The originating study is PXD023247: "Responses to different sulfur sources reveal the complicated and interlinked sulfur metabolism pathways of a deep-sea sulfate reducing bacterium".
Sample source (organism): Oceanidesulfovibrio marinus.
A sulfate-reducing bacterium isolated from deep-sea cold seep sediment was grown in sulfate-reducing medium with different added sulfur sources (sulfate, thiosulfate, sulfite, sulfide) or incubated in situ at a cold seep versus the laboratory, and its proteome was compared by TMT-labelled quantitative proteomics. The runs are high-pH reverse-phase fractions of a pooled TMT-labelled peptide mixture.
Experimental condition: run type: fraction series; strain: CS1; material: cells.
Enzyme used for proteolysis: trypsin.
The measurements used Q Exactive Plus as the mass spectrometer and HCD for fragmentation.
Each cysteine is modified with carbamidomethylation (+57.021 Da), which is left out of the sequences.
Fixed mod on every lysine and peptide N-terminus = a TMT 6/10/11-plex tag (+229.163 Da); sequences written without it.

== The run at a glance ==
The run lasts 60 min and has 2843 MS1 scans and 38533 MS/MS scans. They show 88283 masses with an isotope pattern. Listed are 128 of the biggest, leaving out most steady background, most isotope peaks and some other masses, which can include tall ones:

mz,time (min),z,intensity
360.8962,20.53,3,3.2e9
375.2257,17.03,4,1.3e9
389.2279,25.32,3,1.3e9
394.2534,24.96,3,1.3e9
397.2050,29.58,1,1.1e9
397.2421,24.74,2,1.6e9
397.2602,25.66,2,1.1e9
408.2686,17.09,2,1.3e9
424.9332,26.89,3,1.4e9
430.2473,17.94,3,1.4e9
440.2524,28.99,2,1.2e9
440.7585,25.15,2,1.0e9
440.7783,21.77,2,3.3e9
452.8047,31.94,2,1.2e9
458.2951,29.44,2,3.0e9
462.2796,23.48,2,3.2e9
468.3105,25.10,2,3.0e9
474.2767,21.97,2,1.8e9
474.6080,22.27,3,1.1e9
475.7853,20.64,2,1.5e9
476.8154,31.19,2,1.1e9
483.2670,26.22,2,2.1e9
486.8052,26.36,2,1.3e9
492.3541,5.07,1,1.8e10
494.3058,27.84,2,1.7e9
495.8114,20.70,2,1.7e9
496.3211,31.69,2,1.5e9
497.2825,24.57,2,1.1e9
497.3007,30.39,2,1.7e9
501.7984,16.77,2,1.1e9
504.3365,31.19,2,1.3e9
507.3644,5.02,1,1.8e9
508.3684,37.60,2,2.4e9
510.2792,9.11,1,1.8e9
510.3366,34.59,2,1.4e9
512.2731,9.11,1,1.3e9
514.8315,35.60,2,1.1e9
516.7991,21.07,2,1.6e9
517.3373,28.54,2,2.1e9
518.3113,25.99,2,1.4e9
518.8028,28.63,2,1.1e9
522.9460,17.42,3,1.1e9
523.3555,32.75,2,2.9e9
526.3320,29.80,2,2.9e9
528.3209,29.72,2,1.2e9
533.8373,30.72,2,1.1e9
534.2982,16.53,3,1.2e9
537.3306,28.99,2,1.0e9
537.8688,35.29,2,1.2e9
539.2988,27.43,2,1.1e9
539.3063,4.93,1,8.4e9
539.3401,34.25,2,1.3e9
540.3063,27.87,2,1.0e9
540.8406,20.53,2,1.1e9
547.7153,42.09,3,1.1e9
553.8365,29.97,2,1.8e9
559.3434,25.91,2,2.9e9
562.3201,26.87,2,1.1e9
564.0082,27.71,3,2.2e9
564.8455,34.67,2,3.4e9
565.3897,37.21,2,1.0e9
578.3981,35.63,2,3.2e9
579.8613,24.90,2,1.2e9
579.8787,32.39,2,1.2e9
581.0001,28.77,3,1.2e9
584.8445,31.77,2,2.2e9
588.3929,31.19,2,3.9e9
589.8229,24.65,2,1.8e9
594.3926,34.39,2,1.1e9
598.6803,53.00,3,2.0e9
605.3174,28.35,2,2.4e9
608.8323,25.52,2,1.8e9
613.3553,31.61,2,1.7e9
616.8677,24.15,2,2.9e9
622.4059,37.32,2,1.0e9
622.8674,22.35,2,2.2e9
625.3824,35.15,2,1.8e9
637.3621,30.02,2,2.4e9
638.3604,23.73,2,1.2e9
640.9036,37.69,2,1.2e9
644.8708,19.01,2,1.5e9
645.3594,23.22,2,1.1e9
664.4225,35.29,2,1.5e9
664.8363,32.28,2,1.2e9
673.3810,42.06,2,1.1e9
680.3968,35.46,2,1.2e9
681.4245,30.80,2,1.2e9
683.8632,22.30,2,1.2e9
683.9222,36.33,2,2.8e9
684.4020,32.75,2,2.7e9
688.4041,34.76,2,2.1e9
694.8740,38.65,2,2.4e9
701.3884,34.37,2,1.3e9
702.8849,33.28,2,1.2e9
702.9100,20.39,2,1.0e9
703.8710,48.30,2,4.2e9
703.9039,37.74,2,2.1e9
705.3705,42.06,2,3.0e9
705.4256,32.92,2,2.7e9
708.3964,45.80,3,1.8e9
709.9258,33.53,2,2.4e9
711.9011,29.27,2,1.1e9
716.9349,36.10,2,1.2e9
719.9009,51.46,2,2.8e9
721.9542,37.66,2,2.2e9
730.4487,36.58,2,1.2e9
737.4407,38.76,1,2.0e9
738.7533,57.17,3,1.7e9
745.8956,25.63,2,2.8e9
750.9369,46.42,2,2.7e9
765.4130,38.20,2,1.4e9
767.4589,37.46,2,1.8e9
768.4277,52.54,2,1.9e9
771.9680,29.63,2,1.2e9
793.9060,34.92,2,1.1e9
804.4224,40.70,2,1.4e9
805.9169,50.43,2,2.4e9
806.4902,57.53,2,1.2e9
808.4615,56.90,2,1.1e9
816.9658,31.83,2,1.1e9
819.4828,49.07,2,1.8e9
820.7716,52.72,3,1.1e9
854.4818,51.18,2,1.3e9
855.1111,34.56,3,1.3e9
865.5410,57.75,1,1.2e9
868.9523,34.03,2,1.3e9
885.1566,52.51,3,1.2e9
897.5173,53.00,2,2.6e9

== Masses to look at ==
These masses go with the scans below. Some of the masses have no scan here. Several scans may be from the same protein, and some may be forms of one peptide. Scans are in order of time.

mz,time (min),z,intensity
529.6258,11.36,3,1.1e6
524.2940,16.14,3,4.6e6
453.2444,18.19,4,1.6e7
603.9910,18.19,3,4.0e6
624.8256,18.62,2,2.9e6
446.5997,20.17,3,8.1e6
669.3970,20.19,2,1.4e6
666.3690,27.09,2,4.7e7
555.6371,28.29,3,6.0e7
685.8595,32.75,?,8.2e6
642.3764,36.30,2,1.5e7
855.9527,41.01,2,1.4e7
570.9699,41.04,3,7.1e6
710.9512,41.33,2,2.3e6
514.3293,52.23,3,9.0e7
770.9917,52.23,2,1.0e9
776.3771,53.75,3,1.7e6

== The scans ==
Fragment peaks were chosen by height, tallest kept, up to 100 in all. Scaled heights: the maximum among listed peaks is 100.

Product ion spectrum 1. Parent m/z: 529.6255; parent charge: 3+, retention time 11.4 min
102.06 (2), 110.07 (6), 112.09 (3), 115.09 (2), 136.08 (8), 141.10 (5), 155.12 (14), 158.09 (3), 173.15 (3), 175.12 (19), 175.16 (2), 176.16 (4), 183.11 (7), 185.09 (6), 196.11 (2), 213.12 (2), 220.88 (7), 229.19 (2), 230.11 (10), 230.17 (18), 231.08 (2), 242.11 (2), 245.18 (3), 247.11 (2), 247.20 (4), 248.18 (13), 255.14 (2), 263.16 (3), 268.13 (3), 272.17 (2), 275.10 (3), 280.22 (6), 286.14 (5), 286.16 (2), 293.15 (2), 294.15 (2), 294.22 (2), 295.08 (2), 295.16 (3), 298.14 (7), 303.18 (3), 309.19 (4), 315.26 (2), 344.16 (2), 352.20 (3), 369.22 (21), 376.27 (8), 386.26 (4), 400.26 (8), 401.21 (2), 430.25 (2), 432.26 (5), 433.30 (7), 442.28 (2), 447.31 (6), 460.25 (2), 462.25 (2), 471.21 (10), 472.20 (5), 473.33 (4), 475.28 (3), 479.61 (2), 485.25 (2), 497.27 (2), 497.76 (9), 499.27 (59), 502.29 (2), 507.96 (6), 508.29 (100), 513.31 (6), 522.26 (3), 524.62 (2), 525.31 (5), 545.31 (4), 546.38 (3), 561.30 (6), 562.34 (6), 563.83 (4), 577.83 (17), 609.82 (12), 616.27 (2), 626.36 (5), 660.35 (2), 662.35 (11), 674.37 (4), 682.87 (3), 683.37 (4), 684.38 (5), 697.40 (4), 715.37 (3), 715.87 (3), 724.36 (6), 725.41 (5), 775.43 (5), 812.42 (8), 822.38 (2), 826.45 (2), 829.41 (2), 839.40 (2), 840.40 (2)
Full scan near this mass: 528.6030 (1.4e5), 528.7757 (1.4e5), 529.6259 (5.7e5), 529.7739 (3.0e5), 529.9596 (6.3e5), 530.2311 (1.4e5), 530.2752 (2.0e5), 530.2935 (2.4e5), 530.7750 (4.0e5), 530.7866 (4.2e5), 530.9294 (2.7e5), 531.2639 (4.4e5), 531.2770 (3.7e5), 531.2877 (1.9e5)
First choice: KM(ox)EPEEPPR
Confidence: 0.90
Could also be: none close
Protein: Tetratricopeptide repeat protein (E8L03_20545, A0ABX6NLP9)
Ions assigned: 175.12: y1 | 272.17: y2 | 369.22: y3 | 724.36: y6 | 294.22: b1++ | 432.26: b3++ | 545.31: b5++ | 609.82: b6++ | 158.09: y1-NH3 | 255.14: y2-NH3 | 352.20: y3-NH3 | 508.29: precursor-CH4SO+++ | 102.06: E immonium | 112.09: R-NH3 immonium | 230.17: tag ion

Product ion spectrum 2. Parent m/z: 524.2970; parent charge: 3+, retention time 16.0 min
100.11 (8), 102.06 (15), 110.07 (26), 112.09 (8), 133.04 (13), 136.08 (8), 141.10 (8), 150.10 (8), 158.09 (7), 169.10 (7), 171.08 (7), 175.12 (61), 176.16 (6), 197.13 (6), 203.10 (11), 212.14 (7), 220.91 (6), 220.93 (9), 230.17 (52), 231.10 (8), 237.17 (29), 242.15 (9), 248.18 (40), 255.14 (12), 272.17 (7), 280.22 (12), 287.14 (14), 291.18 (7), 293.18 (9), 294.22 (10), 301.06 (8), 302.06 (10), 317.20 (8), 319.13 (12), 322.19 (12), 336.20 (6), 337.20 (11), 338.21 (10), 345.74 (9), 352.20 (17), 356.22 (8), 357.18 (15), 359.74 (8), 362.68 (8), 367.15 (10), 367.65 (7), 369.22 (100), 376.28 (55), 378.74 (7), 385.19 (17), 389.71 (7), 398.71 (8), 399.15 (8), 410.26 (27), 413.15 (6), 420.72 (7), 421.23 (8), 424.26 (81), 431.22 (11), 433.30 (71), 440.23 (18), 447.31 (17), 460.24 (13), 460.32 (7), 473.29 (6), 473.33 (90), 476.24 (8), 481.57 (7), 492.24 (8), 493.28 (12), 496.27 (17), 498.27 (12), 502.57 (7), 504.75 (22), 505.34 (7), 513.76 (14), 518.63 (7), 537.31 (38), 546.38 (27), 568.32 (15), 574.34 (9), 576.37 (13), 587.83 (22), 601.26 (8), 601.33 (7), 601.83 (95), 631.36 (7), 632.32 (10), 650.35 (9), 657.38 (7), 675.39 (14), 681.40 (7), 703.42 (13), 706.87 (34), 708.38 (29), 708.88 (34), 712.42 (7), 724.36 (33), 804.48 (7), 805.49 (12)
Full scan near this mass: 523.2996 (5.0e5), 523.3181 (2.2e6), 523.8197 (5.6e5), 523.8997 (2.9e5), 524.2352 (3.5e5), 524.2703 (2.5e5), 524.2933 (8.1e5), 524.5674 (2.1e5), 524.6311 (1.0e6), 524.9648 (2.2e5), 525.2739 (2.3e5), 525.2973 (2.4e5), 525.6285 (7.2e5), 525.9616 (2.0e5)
Relative to scan 1, the neutral mass is about 15.99 Da lighter. Recurring here: that scan's b1++, y1, y2, y3 and y6. Moved by the same mass, divided by the ion's charge: scan 1's b3++ to 424.26, b5++ to 537.31, b6++ to 601.83.
First choice: KMEPEEPPR
Confidence: 0.99
Could also be: none close
Protein: Tetratricopeptide repeat protein (E8L03_20545, A0ABX6NLP9)
Ions assigned: 175.12: y1 | 272.17: y2 | 369.22: y3 | 498.27: y4 | 724.36: y6 | 362.68: y6++ | 294.22: b1++ | 359.74: b2++ | 424.26: b3++ | 537.31: b5++ | 601.83: b6++ | 650.35: b7++ | 158.09: y1-NH3 | 255.14: y2-NH3 | 352.20: y3-NH3 | 102.06: E immonium | 112.09: R-NH3 immonium | 230.17: tag ion

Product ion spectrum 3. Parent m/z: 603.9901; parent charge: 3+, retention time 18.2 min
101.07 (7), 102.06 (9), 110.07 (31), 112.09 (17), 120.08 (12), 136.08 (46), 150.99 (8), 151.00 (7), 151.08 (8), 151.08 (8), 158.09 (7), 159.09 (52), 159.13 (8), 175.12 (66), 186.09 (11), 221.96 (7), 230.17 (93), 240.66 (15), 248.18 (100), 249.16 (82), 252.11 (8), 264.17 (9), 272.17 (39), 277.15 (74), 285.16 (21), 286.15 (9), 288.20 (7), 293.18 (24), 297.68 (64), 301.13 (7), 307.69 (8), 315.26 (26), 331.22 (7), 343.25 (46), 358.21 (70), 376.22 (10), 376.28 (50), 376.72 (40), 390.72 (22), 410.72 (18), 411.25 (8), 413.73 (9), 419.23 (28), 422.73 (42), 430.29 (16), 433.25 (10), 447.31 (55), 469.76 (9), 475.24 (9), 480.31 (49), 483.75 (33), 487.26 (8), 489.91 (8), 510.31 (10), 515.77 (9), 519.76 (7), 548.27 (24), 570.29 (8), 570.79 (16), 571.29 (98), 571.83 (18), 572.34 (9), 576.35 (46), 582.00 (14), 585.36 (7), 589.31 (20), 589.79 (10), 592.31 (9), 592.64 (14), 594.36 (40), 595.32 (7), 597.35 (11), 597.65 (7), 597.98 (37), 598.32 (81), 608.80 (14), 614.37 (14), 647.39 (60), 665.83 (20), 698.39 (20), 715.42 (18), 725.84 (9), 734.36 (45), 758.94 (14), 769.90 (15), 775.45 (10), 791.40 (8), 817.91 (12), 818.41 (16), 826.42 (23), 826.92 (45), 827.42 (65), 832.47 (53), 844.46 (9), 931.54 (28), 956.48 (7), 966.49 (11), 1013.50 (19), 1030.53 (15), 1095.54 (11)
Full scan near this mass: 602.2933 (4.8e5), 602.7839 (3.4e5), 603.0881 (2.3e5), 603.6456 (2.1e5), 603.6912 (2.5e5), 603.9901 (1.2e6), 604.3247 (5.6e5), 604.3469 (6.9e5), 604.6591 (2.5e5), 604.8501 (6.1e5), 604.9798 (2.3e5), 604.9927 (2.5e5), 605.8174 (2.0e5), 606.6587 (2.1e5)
First choice: IHNWGEETSVRPR
Confidence: 0.99
Could also be: none close
Protein: SufD family Fe-S cluster assembly protein (DQK91_11755, A0A6P1ZIQ2)
Ions assigned: 175.12: y1 | 272.17: y2 | 264.17: y4++ | 614.37: y5 | 307.69: y5++ | 715.42: y6 | 358.21: y6++ | 844.46: y7 | 422.73: y7++ | 487.26: y8++ | 1030.53: y9 | 515.77: y9++ | 608.80: y10++ | 665.83: y11++ | 734.36: y12++ | 489.91: y12+++ | 343.25: b1 | 480.31: b2 | 240.66: b2++ | 594.36: b3 | 297.68: b3++ | 390.72: b4++ | 419.23: b5++ | 966.49: b6 | 483.75: b6++ | 1095.54: b7 | 548.27: b7++ | 769.90: b11++ | 158.09: y1-NH3 | 411.25: y3-NH3 | 510.31: y4-NH3 | 597.35: y5-NH3 | 698.39: y6-NH3 | 413.73: y7-H2O++ | 956.48: y8-NH3 | 1013.50: y9-NH3 | 725.84: y12-NH3++ | 410.72: b5-NH3++ | 475.24: b6-NH3++ | 589.79: b8-H2O++ | 315.26: a1 | 597.98: precursor-H2O+++ | 598.32: precursor-NH3+++ | 252.11: internal HN | 301.13: internal NW | 102.06: E immonium | 110.07: H immonium | 112.09: R-NH3 immonium | 159.09: W immonium | 230.17: tag ion

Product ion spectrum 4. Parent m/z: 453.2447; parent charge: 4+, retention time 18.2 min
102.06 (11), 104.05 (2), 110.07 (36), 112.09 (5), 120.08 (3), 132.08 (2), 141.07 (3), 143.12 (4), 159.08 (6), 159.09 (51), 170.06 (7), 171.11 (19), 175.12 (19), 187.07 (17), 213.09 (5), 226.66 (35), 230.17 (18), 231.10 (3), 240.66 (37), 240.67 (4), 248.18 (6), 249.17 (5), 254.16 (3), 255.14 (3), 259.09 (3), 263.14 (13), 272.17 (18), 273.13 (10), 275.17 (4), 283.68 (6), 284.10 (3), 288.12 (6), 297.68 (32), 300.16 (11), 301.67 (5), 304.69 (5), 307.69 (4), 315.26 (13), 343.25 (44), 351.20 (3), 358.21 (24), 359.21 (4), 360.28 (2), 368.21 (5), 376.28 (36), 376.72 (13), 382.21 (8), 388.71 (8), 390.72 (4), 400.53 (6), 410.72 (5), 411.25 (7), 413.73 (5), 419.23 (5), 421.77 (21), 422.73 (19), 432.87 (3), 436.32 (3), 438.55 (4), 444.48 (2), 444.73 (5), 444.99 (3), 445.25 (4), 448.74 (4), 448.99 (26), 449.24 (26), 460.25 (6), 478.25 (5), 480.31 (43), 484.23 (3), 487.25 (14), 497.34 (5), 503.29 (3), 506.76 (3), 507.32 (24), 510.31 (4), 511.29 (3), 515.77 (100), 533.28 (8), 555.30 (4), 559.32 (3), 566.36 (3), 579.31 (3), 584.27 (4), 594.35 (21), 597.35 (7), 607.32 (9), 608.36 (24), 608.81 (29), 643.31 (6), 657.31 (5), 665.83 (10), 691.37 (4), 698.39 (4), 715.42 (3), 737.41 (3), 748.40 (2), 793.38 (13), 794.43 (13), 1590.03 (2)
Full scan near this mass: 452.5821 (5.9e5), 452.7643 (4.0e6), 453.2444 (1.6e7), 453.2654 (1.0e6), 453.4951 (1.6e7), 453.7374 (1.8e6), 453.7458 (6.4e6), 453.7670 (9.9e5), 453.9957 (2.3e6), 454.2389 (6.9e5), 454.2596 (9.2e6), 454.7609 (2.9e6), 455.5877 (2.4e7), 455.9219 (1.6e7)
Same neutral mass as scan 3, in a different charge state and at about the same time. The peaks in common include scan 3's y5++, y6, y6++, y7++, y8++, y9++, y10++ and y11++.
First choice: IHNWGEETSVRPR
Confidence: 0.99
Could also be: none close
Protein: SufD family Fe-S cluster assembly protein (DQK91_11755, A0A6P1ZIQ2)
Ions assigned: 175.12: y1 | 272.17: y2 | 307.69: y5++ | 715.42: y6 | 358.21: y6++ | 422.73: y7++ | 487.25: y8++ | 515.77: y9++ | 608.81: y10++ | 665.83: y11++ | 343.25: b1 | 480.31: b2 | 240.66: b2++ | 594.35: b3 | 297.68: b3++ | 390.72: b4++ | 419.23: b5++ | 254.16: y2-H2O | 255.14: y2-NH3 | 411.25: y3-NH3 | 510.31: y4-NH3 | 597.35: y5-NH3 | 698.39: y6-NH3 | 413.73: y7-H2O++ | 478.25: y8-H2O++ | 506.76: y9-H2O++ | 657.31: y11-NH3++ | 382.21: b4-NH3++ | 410.72: b5-NH3++ | 315.26: a1 | 566.36: a3 | 448.74: precursor-H2O++++ | 448.99: precursor-NH3++++ | 159.08: internal GE-CO | 187.07: internal GE | 213.09: internal ET-H2O | 231.10: internal ET | 259.09: internal EE | 102.06: E immonium | 110.07: H immonium | 112.09: R-NH3 immonium | 159.09: W immonium | 230.17: tag ion | 449.24: precursor-NH3++++ isotope

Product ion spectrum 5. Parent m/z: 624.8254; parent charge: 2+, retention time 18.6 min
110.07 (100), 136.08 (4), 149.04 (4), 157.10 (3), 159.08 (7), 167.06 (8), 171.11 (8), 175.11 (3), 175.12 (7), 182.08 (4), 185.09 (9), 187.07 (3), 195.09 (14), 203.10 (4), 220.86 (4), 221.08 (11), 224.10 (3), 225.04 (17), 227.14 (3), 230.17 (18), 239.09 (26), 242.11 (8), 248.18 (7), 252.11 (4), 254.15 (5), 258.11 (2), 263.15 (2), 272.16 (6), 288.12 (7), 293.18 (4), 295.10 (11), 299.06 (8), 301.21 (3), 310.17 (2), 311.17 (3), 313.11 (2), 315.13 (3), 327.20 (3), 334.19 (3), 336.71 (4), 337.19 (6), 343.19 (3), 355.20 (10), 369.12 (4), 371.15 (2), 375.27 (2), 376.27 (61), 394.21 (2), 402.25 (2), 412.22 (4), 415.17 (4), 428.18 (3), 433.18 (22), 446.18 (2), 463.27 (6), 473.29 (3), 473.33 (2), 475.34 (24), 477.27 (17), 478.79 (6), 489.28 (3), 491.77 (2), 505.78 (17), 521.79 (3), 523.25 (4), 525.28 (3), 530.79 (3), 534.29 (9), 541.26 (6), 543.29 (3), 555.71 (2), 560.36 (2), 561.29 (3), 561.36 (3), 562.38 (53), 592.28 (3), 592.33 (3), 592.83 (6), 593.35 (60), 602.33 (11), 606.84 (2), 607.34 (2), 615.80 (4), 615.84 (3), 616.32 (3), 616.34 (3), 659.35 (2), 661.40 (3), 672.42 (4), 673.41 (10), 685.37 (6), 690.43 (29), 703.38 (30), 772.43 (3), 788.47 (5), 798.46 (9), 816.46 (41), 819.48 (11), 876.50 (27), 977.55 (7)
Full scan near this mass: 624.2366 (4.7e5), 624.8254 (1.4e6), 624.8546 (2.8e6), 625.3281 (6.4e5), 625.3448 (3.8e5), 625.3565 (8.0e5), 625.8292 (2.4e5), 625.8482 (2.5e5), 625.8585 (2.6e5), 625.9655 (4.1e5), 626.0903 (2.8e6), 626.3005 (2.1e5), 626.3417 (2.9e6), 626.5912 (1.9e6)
First choice: ATAETLHGGY
Confidence: 0.99
Could also be: none close
Protein: SufD family Fe-S cluster assembly protein (DQK91_11755, A0A6P1ZIQ2)
Ions assigned: 182.08: y1 | 433.18: y4 | 301.21: b1 | 402.25: b2 | 473.29: b3 | 602.33: b4 | 703.38: b5 | 816.46: b6 | 477.27: b7++ | 505.78: b8++ | 534.29: b9++ | 415.17: y4-H2O | 685.37: b5-H2O | 798.46: b6-H2O | 525.28: b9-H2O++ | 788.47: a6 | 252.11: internal HGG | 110.07: H immonium | 136.08: Y immonium | 230.17: tag ion

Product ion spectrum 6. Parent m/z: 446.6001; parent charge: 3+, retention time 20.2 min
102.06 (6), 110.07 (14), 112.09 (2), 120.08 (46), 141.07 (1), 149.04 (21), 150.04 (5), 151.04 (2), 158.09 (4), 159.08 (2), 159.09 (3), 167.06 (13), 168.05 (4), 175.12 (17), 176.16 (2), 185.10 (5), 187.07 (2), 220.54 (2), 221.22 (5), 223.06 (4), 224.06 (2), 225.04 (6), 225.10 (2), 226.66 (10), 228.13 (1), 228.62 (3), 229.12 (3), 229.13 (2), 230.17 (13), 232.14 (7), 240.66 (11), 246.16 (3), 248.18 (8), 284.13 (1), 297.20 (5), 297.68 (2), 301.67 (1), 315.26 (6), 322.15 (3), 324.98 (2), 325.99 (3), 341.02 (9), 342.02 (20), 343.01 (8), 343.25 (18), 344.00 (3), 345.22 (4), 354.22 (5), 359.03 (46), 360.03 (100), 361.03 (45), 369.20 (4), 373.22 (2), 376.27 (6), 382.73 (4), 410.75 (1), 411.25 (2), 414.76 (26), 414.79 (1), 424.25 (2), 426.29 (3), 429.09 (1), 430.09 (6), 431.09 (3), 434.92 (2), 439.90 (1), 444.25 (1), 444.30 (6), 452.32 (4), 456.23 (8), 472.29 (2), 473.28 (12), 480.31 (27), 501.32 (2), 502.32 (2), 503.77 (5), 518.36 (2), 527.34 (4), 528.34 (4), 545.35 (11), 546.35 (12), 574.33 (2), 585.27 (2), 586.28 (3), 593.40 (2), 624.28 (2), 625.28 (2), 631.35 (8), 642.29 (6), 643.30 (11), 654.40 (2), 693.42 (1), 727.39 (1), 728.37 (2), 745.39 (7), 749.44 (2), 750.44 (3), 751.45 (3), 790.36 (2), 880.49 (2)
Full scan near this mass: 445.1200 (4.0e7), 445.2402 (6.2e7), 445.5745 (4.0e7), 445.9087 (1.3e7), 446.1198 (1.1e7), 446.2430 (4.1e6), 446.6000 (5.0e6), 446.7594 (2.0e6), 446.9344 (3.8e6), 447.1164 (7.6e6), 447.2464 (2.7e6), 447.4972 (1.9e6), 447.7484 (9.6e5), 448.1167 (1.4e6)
First choice: IHLNGTGAVAR
Confidence: 0.99
Could also be: none close
Protein: SufD family Fe-S cluster assembly protein (DQK91_11755, A0A6P1ZIQ2)
Ions assigned: 175.12: y1 | 246.16: y2 | 345.22: y3 | 473.28: y5 | 574.33: y6 | 631.35: y7 | 745.39: y8 | 343.25: b1 | 480.31: b2 | 240.66: b2++ | 593.40: b3 | 297.20: b3++ | 354.22: b4++ | 382.73: b5++ | 158.09: y1-NH3 | 229.13: y2-NH3 | 727.39: y8-H2O | 728.37: y8-NH3 | 424.25: b6-H2O++ | 315.26: a1 | 452.32: a2 | 228.13: internal GAV | 110.07: H immonium | 112.09: R-NH3 immonium | 230.17: tag ion

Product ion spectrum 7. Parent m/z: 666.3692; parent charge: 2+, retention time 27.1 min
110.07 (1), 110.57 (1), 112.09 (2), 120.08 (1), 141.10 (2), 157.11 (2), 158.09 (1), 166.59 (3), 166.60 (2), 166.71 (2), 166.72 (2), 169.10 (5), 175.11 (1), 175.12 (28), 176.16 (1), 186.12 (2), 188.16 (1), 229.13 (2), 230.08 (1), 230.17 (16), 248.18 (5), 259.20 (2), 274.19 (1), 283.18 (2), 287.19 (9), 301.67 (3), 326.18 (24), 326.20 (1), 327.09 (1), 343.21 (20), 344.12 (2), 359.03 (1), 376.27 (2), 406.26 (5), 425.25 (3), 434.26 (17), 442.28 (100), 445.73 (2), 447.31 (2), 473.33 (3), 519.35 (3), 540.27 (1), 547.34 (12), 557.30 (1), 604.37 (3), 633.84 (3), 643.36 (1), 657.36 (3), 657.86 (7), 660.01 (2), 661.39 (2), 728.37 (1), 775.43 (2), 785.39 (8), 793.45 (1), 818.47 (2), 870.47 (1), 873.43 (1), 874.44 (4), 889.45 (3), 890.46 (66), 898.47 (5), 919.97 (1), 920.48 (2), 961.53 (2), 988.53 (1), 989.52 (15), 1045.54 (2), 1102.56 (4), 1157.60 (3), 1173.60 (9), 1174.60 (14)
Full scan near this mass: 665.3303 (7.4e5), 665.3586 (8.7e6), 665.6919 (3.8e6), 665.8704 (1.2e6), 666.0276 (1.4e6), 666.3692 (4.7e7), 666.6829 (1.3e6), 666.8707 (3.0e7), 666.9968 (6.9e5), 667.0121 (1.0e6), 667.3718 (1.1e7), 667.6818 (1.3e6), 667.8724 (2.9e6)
First choice: GFIGGNDVPAR
Confidence: 0.99
Could also be: none close
Protein: SufD family Fe-S cluster assembly protein (DQK91_11755, A0A6P1ZIQ2)
Ions assigned: 175.12: y1 | 343.21: y3 | 442.28: y4 | 557.30: y5 | 728.37: y7 | 785.39: y8 | 898.47: y9 | 1045.54: y10 | 287.19: b1 | 434.26: b2 | 547.34: b3 | 604.37: b4 | 661.39: b5 | 775.43: b6 | 890.46: b7 | 989.52: b8 | 157.11: y1-H2O | 158.09: y1-NH3 | 229.13: y2-NH3 | 326.18: y3-NH3 | 425.25: y4-NH3 | 540.27: y5-NH3 | 873.43: b7-NH3 | 259.20: a1 | 406.26: a2 | 519.35: a3 | 961.53: a8 | 657.36: precursor-H2O++ | 657.86: precursor-NH3++ | 141.10: internal PA-CO | 169.10: internal PA | 230.08: internal ND | 344.12: internal GGND | 112.09: R-NH3 immonium | 120.08: F immonium | 230.17: tag ion

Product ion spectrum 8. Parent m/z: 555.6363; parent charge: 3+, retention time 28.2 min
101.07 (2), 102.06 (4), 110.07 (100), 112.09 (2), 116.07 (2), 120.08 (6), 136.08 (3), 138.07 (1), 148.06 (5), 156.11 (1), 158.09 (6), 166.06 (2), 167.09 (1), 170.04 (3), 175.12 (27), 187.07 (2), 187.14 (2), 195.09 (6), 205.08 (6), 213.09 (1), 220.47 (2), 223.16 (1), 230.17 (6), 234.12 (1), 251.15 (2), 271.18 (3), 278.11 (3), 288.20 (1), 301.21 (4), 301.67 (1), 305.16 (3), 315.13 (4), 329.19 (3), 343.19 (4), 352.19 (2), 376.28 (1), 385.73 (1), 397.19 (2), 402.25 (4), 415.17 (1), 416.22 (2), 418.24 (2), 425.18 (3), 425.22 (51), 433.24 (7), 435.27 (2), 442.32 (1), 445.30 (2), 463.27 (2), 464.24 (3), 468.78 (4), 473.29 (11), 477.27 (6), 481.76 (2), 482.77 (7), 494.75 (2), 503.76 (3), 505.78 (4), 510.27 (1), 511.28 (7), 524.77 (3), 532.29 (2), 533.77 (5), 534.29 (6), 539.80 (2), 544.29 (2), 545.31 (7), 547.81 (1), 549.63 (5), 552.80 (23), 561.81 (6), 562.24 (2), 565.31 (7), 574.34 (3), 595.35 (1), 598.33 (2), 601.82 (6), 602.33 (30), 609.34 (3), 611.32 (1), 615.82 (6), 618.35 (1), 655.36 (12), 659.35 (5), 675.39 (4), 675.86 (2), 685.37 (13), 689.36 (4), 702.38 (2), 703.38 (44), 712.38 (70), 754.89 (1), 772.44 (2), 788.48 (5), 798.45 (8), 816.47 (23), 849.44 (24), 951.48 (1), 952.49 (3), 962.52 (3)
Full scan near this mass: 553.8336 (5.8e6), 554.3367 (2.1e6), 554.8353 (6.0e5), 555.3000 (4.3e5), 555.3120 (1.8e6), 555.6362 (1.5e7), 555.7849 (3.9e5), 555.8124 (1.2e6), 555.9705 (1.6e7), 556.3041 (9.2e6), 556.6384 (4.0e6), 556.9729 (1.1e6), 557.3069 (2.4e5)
Against scan 5, this peptide measures about 416.25 Da heavier. Recurring here: scan 5's b2, b3, b4, b5, b6, b7++, b8++ and b9++. Shifted by that mass: scan 5's y1 to 598.33 (y4 here), y4 to 849.44 (y7 here).
First choice: ATAETLHGGYFIR
Confidence: 0.99
Could also be: none close
Protein: SufD family Fe-S cluster assembly protein (DQK91_11755, A0A6P1ZIQ2)
Ions assigned: 175.12: y1 | 288.20: y2 | 435.27: y3 | 598.33: y4 | 655.36: y5 | 712.38: y6 | 849.44: y7 | 425.22: y7++ | 962.52: y8 | 481.76: y8++ | 532.29: y9++ | 301.21: b1 | 402.25: b2 | 473.29: b3 | 602.33: b4 | 703.38: b5 | 816.47: b6 | 477.27: b7++ | 505.78: b8++ | 534.29: b9++ | 615.82: b10++ | 689.36: b11++ | 158.09: y1-NH3 | 271.18: y2-NH3 | 418.24: y3-NH3 | 685.37: b5-H2O | 798.45: b6-H2O | 445.30: a3 | 574.34: a4 | 549.63: precursor-H2O+++ | 167.09: internal HG-CO | 195.09: internal HG | 223.16: internal LH-CO | 251.15: internal LH | 278.11: internal GGY | 352.19: internal TLH | 415.17: internal HGGY | 425.18: internal GGYF | 102.06: E immonium | 110.07: H immonium | 112.09: R-NH3 immonium | 120.08: F immonium | 136.08: Y immonium | 230.17: tag ion

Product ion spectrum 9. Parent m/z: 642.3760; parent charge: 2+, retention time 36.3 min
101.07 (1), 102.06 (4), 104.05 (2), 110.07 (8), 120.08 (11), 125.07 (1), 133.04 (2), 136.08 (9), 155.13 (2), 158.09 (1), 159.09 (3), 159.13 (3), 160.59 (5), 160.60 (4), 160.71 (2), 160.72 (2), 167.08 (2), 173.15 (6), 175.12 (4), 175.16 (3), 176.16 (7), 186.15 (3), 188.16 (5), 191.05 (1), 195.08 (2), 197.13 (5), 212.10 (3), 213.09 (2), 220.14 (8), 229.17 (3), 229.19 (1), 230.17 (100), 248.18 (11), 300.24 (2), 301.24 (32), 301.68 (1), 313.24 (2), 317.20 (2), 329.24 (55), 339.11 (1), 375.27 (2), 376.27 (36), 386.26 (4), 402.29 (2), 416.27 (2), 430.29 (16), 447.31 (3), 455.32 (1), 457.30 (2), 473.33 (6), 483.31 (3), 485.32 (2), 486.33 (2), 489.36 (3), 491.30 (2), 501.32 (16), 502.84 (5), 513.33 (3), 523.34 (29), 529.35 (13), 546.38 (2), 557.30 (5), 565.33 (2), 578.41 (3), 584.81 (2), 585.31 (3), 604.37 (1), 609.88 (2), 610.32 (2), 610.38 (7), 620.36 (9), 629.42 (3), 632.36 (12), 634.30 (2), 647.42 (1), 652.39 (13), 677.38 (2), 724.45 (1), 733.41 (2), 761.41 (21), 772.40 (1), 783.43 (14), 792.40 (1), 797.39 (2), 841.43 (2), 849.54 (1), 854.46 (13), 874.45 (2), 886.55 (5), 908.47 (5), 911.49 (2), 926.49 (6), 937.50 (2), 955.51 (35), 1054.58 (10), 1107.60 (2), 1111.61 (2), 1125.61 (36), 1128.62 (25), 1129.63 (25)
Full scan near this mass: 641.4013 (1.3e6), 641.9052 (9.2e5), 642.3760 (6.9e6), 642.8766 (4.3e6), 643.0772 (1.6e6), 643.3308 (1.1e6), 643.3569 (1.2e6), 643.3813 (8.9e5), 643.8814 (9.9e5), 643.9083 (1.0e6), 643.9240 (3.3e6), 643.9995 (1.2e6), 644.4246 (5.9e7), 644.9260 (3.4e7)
First choice: VTAMEFK
Confidence: 0.99
Could also be: none close
Protein: Tetratricopeptide repeat protein (E8L03_20545, A0ABX6NLP9)
Ions assigned: 376.27: y1 | 523.34: y2 | 652.39: y3 | 783.43: y4 | 854.46: y5 | 955.51: y6 | 329.24: b1 | 430.29: b2 | 501.32: b3 | 632.36: b4 | 761.41: b5 | 908.47: b6 | 937.50: y6-H2O | 483.31: b3-H2O | 301.24: a1 | 402.29: a2 | 473.33: a3 | 604.37: a4 | 733.41: a5 | 102.06: E immonium | 104.05: M immonium | 120.08: F immonium | 230.17: tag ion

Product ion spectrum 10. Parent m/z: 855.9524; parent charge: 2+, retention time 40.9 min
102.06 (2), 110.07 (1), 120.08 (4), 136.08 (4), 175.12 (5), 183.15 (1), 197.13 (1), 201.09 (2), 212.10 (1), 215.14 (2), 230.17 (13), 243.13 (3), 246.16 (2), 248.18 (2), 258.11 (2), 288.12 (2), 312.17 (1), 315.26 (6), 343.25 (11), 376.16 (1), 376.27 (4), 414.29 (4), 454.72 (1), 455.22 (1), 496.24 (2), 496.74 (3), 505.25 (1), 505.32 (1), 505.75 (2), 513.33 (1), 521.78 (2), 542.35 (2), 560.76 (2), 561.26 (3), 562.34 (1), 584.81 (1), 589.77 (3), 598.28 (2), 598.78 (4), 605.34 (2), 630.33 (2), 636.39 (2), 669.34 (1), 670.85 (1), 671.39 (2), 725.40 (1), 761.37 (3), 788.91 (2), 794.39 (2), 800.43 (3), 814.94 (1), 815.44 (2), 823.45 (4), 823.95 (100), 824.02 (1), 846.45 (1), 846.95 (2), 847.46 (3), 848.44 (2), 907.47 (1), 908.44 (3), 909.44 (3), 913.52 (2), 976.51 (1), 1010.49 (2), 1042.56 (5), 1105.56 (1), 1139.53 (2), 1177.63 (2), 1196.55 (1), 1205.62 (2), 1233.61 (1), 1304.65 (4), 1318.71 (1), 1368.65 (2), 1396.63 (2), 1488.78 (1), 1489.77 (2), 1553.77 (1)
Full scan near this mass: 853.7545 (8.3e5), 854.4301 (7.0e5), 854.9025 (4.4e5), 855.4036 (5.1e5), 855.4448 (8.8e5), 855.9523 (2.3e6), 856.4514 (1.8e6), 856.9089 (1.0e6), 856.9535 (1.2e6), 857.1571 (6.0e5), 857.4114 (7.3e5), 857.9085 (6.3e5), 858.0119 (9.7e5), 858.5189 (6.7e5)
First choice: IAQEEIEYLM(ox)AR
Confidence: 0.99
Could also be: none close
Protein: SufD family Fe-S cluster assembly protein (DQK91_11755, A0A6P1ZIQ2)
Ions assigned: 175.12: y1 | 246.16: y2 | 669.34: y5 | 1368.65: y11 | 343.25: b1 | 414.29: b2 | 542.35: b3 | 671.39: b4 | 800.43: b5 | 913.52: b6 | 1042.56: b7 | 1205.62: b8 | 1318.71: b9 | 376.16: y3-NH3 | 605.34: y5-CH4SO | 976.51: y8-CH4SO | 1105.56: y9-CH4SO | 1233.61: y10-CH4SO | 1304.65: y11-CH4SO | 315.26: a1 | 1177.63: a8 | 823.95: precursor-CH4SO++ | 846.95: precursor-H2O++ | 102.06: E immonium | 136.08: Y immonium | 230.17: tag ion | 847.46: precursor-H2O++ isotope

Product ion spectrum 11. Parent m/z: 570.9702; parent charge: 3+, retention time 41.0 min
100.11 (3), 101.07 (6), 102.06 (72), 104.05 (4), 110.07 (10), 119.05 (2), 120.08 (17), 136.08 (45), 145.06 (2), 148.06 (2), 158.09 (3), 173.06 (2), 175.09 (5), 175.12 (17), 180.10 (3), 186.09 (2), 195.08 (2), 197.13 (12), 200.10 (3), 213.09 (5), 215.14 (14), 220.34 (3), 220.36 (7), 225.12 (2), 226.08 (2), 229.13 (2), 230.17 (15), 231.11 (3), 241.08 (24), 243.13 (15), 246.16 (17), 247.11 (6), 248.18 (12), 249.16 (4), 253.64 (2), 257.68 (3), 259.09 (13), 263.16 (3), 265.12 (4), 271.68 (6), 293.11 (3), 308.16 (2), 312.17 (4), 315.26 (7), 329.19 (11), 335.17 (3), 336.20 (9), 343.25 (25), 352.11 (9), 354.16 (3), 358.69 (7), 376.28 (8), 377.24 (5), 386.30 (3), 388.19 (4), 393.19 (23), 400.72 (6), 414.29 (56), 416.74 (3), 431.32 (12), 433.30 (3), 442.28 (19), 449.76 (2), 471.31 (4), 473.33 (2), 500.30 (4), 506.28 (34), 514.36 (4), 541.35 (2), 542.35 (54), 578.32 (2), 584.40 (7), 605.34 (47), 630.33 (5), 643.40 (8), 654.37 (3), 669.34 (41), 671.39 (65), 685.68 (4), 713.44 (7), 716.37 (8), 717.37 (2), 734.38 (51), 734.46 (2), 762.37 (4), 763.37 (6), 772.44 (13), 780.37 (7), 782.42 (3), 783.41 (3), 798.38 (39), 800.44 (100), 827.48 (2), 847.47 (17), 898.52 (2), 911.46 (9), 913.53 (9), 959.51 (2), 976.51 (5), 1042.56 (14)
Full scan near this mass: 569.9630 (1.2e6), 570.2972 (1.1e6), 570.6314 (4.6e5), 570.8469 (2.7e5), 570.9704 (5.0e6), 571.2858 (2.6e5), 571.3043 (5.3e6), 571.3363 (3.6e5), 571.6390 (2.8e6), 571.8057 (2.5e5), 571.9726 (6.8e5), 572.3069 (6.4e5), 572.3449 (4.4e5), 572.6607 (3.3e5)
The same neutral mass as scan 10, in a different charge state and at about the same time. Recurring here: scan 10's b3, b4, b5, b6, b7, y1, y2 and y5.
First choice: IAQEEIEYLM(ox)AR
Confidence: 0.99
Could also be: none close
Protein: SufD family Fe-S cluster assembly protein (DQK91_11755, A0A6P1ZIQ2)
Ions assigned: 175.12: y1 | 246.16: y2 | 393.19: y3 | 506.28: y4 | 253.64: y4++ | 669.34: y5 | 335.17: y5++ | 798.38: y6 | 911.46: y7 | 343.25: b1 | 414.29: b2 | 542.35: b3 | 671.39: b4 | 800.44: b5 | 913.53: b6 | 1042.56: b7 | 158.09: y1-NH3 | 229.13: y2-NH3 | 329.19: y3-CH4SO | 442.28: y4-CH4SO | 605.34: y5-CH4SO | 734.38: y6-CH4SO | 780.37: y6-H2O | 847.47: y7-CH4SO | 976.51: y8-CH4SO | 654.37: b4-NH3 | 782.42: b5-H2O | 783.41: b5-NH3 | 315.26: a1 | 386.30: a2 | 514.36: a3 | 643.40: a4 | 772.44: a5 | 200.10: internal AQ | 215.14: internal EI-CO | 225.12: internal EI-H2O | 241.08: internal EE-H2O | 243.13: internal EI | 259.09: internal EE | 265.12: internal EY-CO | 293.11: internal EY | 101.07: Q immonium | 102.06: E immonium | 104.05: M immonium | 136.08: Y immonium | 230.17: tag ion

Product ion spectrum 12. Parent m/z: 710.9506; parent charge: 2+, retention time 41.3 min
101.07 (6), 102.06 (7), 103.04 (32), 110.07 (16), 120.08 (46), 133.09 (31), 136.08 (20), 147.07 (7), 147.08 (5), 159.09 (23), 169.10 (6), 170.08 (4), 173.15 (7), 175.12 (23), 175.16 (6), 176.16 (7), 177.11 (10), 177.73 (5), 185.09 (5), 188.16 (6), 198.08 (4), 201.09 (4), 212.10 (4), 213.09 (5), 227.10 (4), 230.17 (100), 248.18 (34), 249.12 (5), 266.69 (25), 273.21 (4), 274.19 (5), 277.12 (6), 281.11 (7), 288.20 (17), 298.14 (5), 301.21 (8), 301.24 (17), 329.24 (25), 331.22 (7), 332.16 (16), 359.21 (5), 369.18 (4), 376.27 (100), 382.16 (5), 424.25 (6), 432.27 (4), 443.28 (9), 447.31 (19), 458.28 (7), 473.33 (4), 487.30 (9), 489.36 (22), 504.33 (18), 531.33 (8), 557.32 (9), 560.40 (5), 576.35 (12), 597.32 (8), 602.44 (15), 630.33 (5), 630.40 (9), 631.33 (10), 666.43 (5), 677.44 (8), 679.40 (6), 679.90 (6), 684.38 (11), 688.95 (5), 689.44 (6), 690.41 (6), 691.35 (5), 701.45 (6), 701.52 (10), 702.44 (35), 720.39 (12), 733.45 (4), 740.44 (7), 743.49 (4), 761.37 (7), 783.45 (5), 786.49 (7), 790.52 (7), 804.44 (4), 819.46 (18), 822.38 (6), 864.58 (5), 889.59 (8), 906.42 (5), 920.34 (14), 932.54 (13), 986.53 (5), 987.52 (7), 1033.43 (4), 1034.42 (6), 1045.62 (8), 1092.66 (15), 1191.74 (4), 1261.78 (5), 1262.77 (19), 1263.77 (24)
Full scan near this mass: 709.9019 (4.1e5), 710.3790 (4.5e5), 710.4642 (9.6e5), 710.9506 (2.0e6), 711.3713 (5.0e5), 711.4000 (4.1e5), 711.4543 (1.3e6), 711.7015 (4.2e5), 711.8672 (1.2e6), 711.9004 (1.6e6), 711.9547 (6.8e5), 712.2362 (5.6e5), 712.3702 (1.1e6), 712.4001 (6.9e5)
First choice: VNNYVLLK
Confidence: 0.99
Could also be: none close
Protein: SufD family Fe-S cluster assembly protein (DQK91_11755, A0A6P1ZIQ2)
Ions assigned: 376.27: y1 | 489.36: y2 | 602.44: y3 | 701.52: y4 | 864.58: y5 | 1092.66: y7 | 329.24: b1 | 443.28: b2 | 557.32: b3 | 720.39: b4 | 819.46: b5 | 932.54: b6 | 1045.62: b7 | 301.24: a1 | 702.44: precursor-NH3++ | 136.08: Y immonium | 230.17: tag ion

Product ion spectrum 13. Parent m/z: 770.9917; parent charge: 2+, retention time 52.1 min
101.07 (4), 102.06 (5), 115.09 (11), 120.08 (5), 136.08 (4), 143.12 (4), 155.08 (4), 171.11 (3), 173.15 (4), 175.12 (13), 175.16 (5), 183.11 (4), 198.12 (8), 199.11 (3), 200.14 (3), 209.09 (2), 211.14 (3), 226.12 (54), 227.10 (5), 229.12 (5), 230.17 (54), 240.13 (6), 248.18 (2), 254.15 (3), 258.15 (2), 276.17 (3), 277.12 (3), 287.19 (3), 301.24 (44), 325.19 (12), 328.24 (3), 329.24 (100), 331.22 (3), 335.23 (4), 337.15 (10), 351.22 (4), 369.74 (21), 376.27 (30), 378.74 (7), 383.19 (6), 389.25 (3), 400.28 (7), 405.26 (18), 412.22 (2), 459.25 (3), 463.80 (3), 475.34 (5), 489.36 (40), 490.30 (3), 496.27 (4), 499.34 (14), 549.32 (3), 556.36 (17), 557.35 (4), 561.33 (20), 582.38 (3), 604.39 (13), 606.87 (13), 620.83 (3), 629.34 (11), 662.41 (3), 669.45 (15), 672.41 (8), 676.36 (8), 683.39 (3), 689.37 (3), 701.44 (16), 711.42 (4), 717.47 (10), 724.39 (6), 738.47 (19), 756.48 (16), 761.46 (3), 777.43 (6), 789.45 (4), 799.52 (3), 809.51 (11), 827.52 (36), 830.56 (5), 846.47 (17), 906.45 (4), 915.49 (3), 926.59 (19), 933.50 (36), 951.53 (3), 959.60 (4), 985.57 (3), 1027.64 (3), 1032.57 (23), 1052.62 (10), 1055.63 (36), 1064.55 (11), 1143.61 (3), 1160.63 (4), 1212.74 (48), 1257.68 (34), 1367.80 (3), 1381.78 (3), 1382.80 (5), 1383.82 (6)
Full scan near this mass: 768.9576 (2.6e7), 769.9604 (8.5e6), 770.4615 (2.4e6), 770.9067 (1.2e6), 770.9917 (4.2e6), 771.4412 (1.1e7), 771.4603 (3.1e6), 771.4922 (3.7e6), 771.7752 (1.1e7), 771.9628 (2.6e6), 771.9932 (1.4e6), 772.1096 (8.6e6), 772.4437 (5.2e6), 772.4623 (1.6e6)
First choice: VPGVEILDIK
Confidence: 0.99
Could also be: none close
Protein: SufD family Fe-S cluster assembly protein (DQK91_11755, A0A6P1ZIQ2)
Ions assigned: 376.27: y1 | 489.36: y2 | 604.39: y3 | 717.47: y4 | 830.56: y5 | 959.60: y6 | 1212.74: y9 | 606.87: y9++ | 329.24: b1 | 582.38: b4 | 711.42: b5 | 1052.62: b8 | 301.24: a1 | 254.15: internal PGV | 383.19: internal PGVE | 496.27: internal PGVEI | 102.06: E immonium | 230.17: tag ion
Another precursor seems to contribute: GLVGLSAVEPQVSGLDATLTR, 3+, precursor 771.44. Ions: 175.12: y1 | 276.17: y2 | 389.25: y3 | 400.28: b2 | 490.30: y4 | 499.34: b3 | 556.36: b4 | 561.33: y5 | 669.45: b5 | 676.36: y6 | 756.48: b6 | 789.45: y7 | 827.52: b7 | 846.47: y8 | 926.59: b8 | 933.50: y9 | 1032.57: y10 | 1055.63: b9 | 1160.63: y11 | 1257.68: y12

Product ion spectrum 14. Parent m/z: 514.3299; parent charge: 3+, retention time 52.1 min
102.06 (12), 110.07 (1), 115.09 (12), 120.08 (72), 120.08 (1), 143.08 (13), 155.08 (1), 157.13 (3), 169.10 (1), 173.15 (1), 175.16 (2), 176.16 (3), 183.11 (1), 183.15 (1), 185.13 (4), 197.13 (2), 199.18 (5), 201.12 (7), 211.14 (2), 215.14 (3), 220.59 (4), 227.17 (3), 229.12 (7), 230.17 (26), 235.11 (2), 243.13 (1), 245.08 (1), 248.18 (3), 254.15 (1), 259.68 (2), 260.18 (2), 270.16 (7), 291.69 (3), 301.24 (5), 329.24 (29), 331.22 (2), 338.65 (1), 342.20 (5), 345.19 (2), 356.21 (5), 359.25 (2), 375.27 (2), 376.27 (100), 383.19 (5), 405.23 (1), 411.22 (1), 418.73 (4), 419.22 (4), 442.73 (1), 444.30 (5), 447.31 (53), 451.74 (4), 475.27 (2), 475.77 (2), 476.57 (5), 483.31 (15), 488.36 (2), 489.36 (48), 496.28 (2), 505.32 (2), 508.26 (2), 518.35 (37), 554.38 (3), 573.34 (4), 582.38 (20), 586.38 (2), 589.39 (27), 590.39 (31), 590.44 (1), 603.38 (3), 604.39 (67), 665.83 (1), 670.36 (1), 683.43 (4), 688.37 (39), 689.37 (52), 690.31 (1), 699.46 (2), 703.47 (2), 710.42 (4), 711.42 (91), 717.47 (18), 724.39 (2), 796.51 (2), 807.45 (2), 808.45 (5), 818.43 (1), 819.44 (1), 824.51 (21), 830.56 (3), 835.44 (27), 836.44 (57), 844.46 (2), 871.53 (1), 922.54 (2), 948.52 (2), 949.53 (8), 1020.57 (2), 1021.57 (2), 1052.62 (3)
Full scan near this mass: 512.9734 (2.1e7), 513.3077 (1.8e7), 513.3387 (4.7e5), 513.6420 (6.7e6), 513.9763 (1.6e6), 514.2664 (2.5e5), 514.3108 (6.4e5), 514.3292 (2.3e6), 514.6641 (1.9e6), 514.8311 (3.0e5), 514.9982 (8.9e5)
Same neutral mass as scan 13, at another charge and at about the same time. Recurring here: that scan's b4, b5, b8, y1, y2, y3, y4 and y5.
First choice: VPGVEILDIK
Confidence: 0.99
Could also be: none close
Protein: SufD family Fe-S cluster assembly protein (DQK91_11755, A0A6P1ZIQ2)
Ions assigned: 376.27: y1 | 489.36: y2 | 604.39: y3 | 717.47: y4 | 830.56: y5 | 329.24: b1 | 483.31: b3 | 582.38: b4 | 711.42: b5 | 824.51: b6 | 1052.62: b8 | 359.25: y1-NH3 | 586.38: y3-H2O | 699.46: y4-H2O | 301.24: a1 | 554.38: a4 | 683.43: a5 | 796.51: a6 | 254.15: internal PGV | 342.20: internal VEI | 356.21: internal EIL | 383.19: internal PGVE | 496.28: internal PGVEI | 102.06: E immonium | 230.17: tag ion
Another precursor seems to contribute: TLEDFLAAAK, 3+, precursor 512.97. Ions: 444.30: b2 | 447.31: y2 | 518.35: y3 | 573.34: b3 | 589.39: y4 | 688.37: b4 | 835.44: b5 | 948.52: b6

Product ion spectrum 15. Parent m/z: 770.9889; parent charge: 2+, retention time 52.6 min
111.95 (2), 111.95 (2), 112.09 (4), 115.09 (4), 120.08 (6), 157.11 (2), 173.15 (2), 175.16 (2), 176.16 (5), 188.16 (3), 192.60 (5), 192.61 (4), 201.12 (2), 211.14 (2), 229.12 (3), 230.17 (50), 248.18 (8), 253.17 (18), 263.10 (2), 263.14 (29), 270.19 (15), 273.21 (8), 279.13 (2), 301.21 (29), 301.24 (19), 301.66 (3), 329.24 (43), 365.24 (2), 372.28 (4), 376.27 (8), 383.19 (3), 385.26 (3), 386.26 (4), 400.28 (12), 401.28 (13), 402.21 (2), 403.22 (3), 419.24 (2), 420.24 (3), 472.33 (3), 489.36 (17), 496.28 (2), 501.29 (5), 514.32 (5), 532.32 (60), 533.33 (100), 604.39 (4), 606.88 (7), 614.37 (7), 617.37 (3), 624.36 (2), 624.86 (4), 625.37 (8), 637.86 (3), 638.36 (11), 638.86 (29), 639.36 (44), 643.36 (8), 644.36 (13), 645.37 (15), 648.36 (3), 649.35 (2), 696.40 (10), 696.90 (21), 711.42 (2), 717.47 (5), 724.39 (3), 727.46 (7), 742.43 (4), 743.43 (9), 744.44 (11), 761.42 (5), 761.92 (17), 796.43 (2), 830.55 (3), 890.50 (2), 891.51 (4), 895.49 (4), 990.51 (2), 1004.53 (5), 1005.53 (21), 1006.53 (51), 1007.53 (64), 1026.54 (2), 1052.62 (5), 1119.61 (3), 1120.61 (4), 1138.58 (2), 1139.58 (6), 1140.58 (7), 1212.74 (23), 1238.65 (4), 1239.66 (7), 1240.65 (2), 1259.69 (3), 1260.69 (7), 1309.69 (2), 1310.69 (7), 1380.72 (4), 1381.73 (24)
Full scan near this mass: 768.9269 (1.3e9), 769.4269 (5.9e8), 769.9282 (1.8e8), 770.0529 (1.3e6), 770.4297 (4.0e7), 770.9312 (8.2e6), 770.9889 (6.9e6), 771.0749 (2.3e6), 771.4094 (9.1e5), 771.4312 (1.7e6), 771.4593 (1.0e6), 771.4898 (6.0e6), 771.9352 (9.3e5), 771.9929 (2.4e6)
Same neutral mass as scan 14, in a different charge state and at about the same time. Recurring here: scan 14's b1, b5, b8, y1, y2, y3, y4 and y5.
First choice: VPGVEILDIK
Confidence: 0.90
Could also be: none close
Protein: SufD family Fe-S cluster assembly protein (DQK91_11755, A0A6P1ZIQ2)
Ions assigned: 376.27: y1 | 489.36: y2 | 604.39: y3 | 717.47: y4 | 830.55: y5 | 1212.74: y9 | 606.88: y9++ | 329.24: b1 | 711.42: b5 | 1052.62: b8 | 301.24: a1 | 230.17: tag ion

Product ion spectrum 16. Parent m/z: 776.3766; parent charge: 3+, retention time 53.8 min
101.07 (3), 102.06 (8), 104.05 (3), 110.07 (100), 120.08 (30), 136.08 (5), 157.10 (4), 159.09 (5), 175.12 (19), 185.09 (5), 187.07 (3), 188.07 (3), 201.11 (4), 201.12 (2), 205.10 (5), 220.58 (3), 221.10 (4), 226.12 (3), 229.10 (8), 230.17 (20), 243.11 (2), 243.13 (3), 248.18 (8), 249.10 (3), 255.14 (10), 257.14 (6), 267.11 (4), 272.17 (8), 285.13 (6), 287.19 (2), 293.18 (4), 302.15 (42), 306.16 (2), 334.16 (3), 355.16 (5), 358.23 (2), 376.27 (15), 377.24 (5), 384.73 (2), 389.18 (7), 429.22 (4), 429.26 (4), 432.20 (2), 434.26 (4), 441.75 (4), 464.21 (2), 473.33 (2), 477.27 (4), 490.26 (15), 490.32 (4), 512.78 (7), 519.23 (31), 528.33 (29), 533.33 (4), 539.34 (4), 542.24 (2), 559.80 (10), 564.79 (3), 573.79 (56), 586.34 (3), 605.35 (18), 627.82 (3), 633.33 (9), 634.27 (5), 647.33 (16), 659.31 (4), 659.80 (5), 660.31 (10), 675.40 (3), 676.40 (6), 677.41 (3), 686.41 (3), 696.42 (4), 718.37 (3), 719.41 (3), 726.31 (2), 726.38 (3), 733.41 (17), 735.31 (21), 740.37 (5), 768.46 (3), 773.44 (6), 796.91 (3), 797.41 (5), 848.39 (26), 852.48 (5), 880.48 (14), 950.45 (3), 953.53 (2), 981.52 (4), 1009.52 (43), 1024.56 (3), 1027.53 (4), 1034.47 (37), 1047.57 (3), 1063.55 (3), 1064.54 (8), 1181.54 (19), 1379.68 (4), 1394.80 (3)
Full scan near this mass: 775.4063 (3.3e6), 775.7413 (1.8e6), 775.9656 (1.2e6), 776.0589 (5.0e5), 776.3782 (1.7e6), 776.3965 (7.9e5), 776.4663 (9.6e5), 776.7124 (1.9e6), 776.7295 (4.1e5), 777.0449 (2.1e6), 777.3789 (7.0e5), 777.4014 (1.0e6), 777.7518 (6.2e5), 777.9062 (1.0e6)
First choice: FIDAGFEHFWLTDSCPR
Confidence: 0.99
Could also be: none close
Protein: Ribose-phosphate pyrophosphokinase N-terminal domain-containing protein (DQK91_15305, A0A6P1ZEY5)
Ions assigned: 175.12: y1 | 272.17: y2 | 432.20: y3 | 519.23: y4 | 634.27: y5 | 735.31: y6 | 848.39: y7 | 1034.47: y8 | 1181.54: y9 | 659.80: y10++ | 377.24: b1 | 490.32: b2 | 605.35: b3 | 733.41: b5 | 880.48: b6 | 1009.52: b7 | 573.79: b8++ | 647.33: b9++ | 740.37: b10++ | 796.91: b11++ | 255.14: y2-NH3 | 564.79: b8-H2O++ | 852.48: a6 | 981.52: a7 | 187.07: internal DA | 205.10: internal GF | 249.10: internal EH-H2O | 257.14: internal HF-CO | 267.11: internal EH | 285.13: internal HF | 306.16: internal FW-CO | 334.16: internal FW | 102.06: E immonium | 110.07: H immonium | 120.08: F immonium | 159.09: W immonium | 230.17: tag ion | 797.41: b11++ isotope

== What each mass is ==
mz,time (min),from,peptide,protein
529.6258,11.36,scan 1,KM(ox)EPEEPPR,Tetratricopeptide repeat protein (A0ABX6NLP9)
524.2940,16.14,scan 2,KMEPEEPPR,Tetratricopeptide repeat protein (A0ABX6NLP9)
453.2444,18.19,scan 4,IHNWGEETSVRPR,SufD family Fe-S cluster assembly protein (A0A6P1ZIQ2)
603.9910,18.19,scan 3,IHNWGEETSVRPR,SufD family Fe-S cluster assembly protein (A0A6P1ZIQ2)
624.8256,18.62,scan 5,ATAETLHGGY,SufD family Fe-S cluster assembly protein (A0A6P1ZIQ2)
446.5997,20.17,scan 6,IHLNGTGAVAR,SufD family Fe-S cluster assembly protein (A0A6P1ZIQ2)
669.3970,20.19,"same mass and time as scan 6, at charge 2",IHLNGTGAVAR,SufD family Fe-S cluster assembly protein (A0A6P1ZIQ2)
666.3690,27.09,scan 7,GFIGGNDVPAR,SufD family Fe-S cluster assembly protein (A0A6P1ZIQ2)
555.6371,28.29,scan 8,ATAETLHGGYFIR,SufD family Fe-S cluster assembly protein (A0A6P1ZIQ2)
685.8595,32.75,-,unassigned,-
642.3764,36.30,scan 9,VTAMEFK,Tetratricopeptide repeat protein (A0ABX6NLP9)
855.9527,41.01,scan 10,IAQEEIEYLM(ox)AR,SufD family Fe-S cluster assembly protein (A0A6P1ZIQ2)
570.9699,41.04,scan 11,IAQEEIEYLM(ox)AR,SufD family Fe-S cluster assembly protein (A0A6P1ZIQ2)
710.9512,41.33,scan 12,VNNYVLLK,SufD family Fe-S cluster assembly protein (A0A6P1ZIQ2)
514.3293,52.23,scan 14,VPGVEILDIK,SufD family Fe-S cluster assembly protein (A0A6P1ZIQ2)
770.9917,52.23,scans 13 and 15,VPGVEILDIK,SufD family Fe-S cluster assembly protein (A0A6P1ZIQ2)
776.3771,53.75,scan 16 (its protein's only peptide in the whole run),FIDAGFEHFWLTDSCPR,Ribose-phosphate pyrophosphokinase N-terminal domain-containing protein (A0A6P1ZEY5) (rests on one peptide)

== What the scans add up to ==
- Scans 1, 2 and 9: 2 peptides of Tetratricopeptide repeat protein (E8L03_20545, A0ABX6NLP9). These scans cover residues 75-81 and 146-154 of its 327 residues.
- Scans 3, 4, 5, 6, 7, 8, 10, 11, 12, 13, 14 and 15: 8 peptides of SufD family Fe-S cluster assembly protein (DQK91_11755, A0A6P1ZIQ2). These scans cover residues 66-75, 102-114, 188-200, 212-219, 230-240, 285-295 and 334-345 of its 388 residues.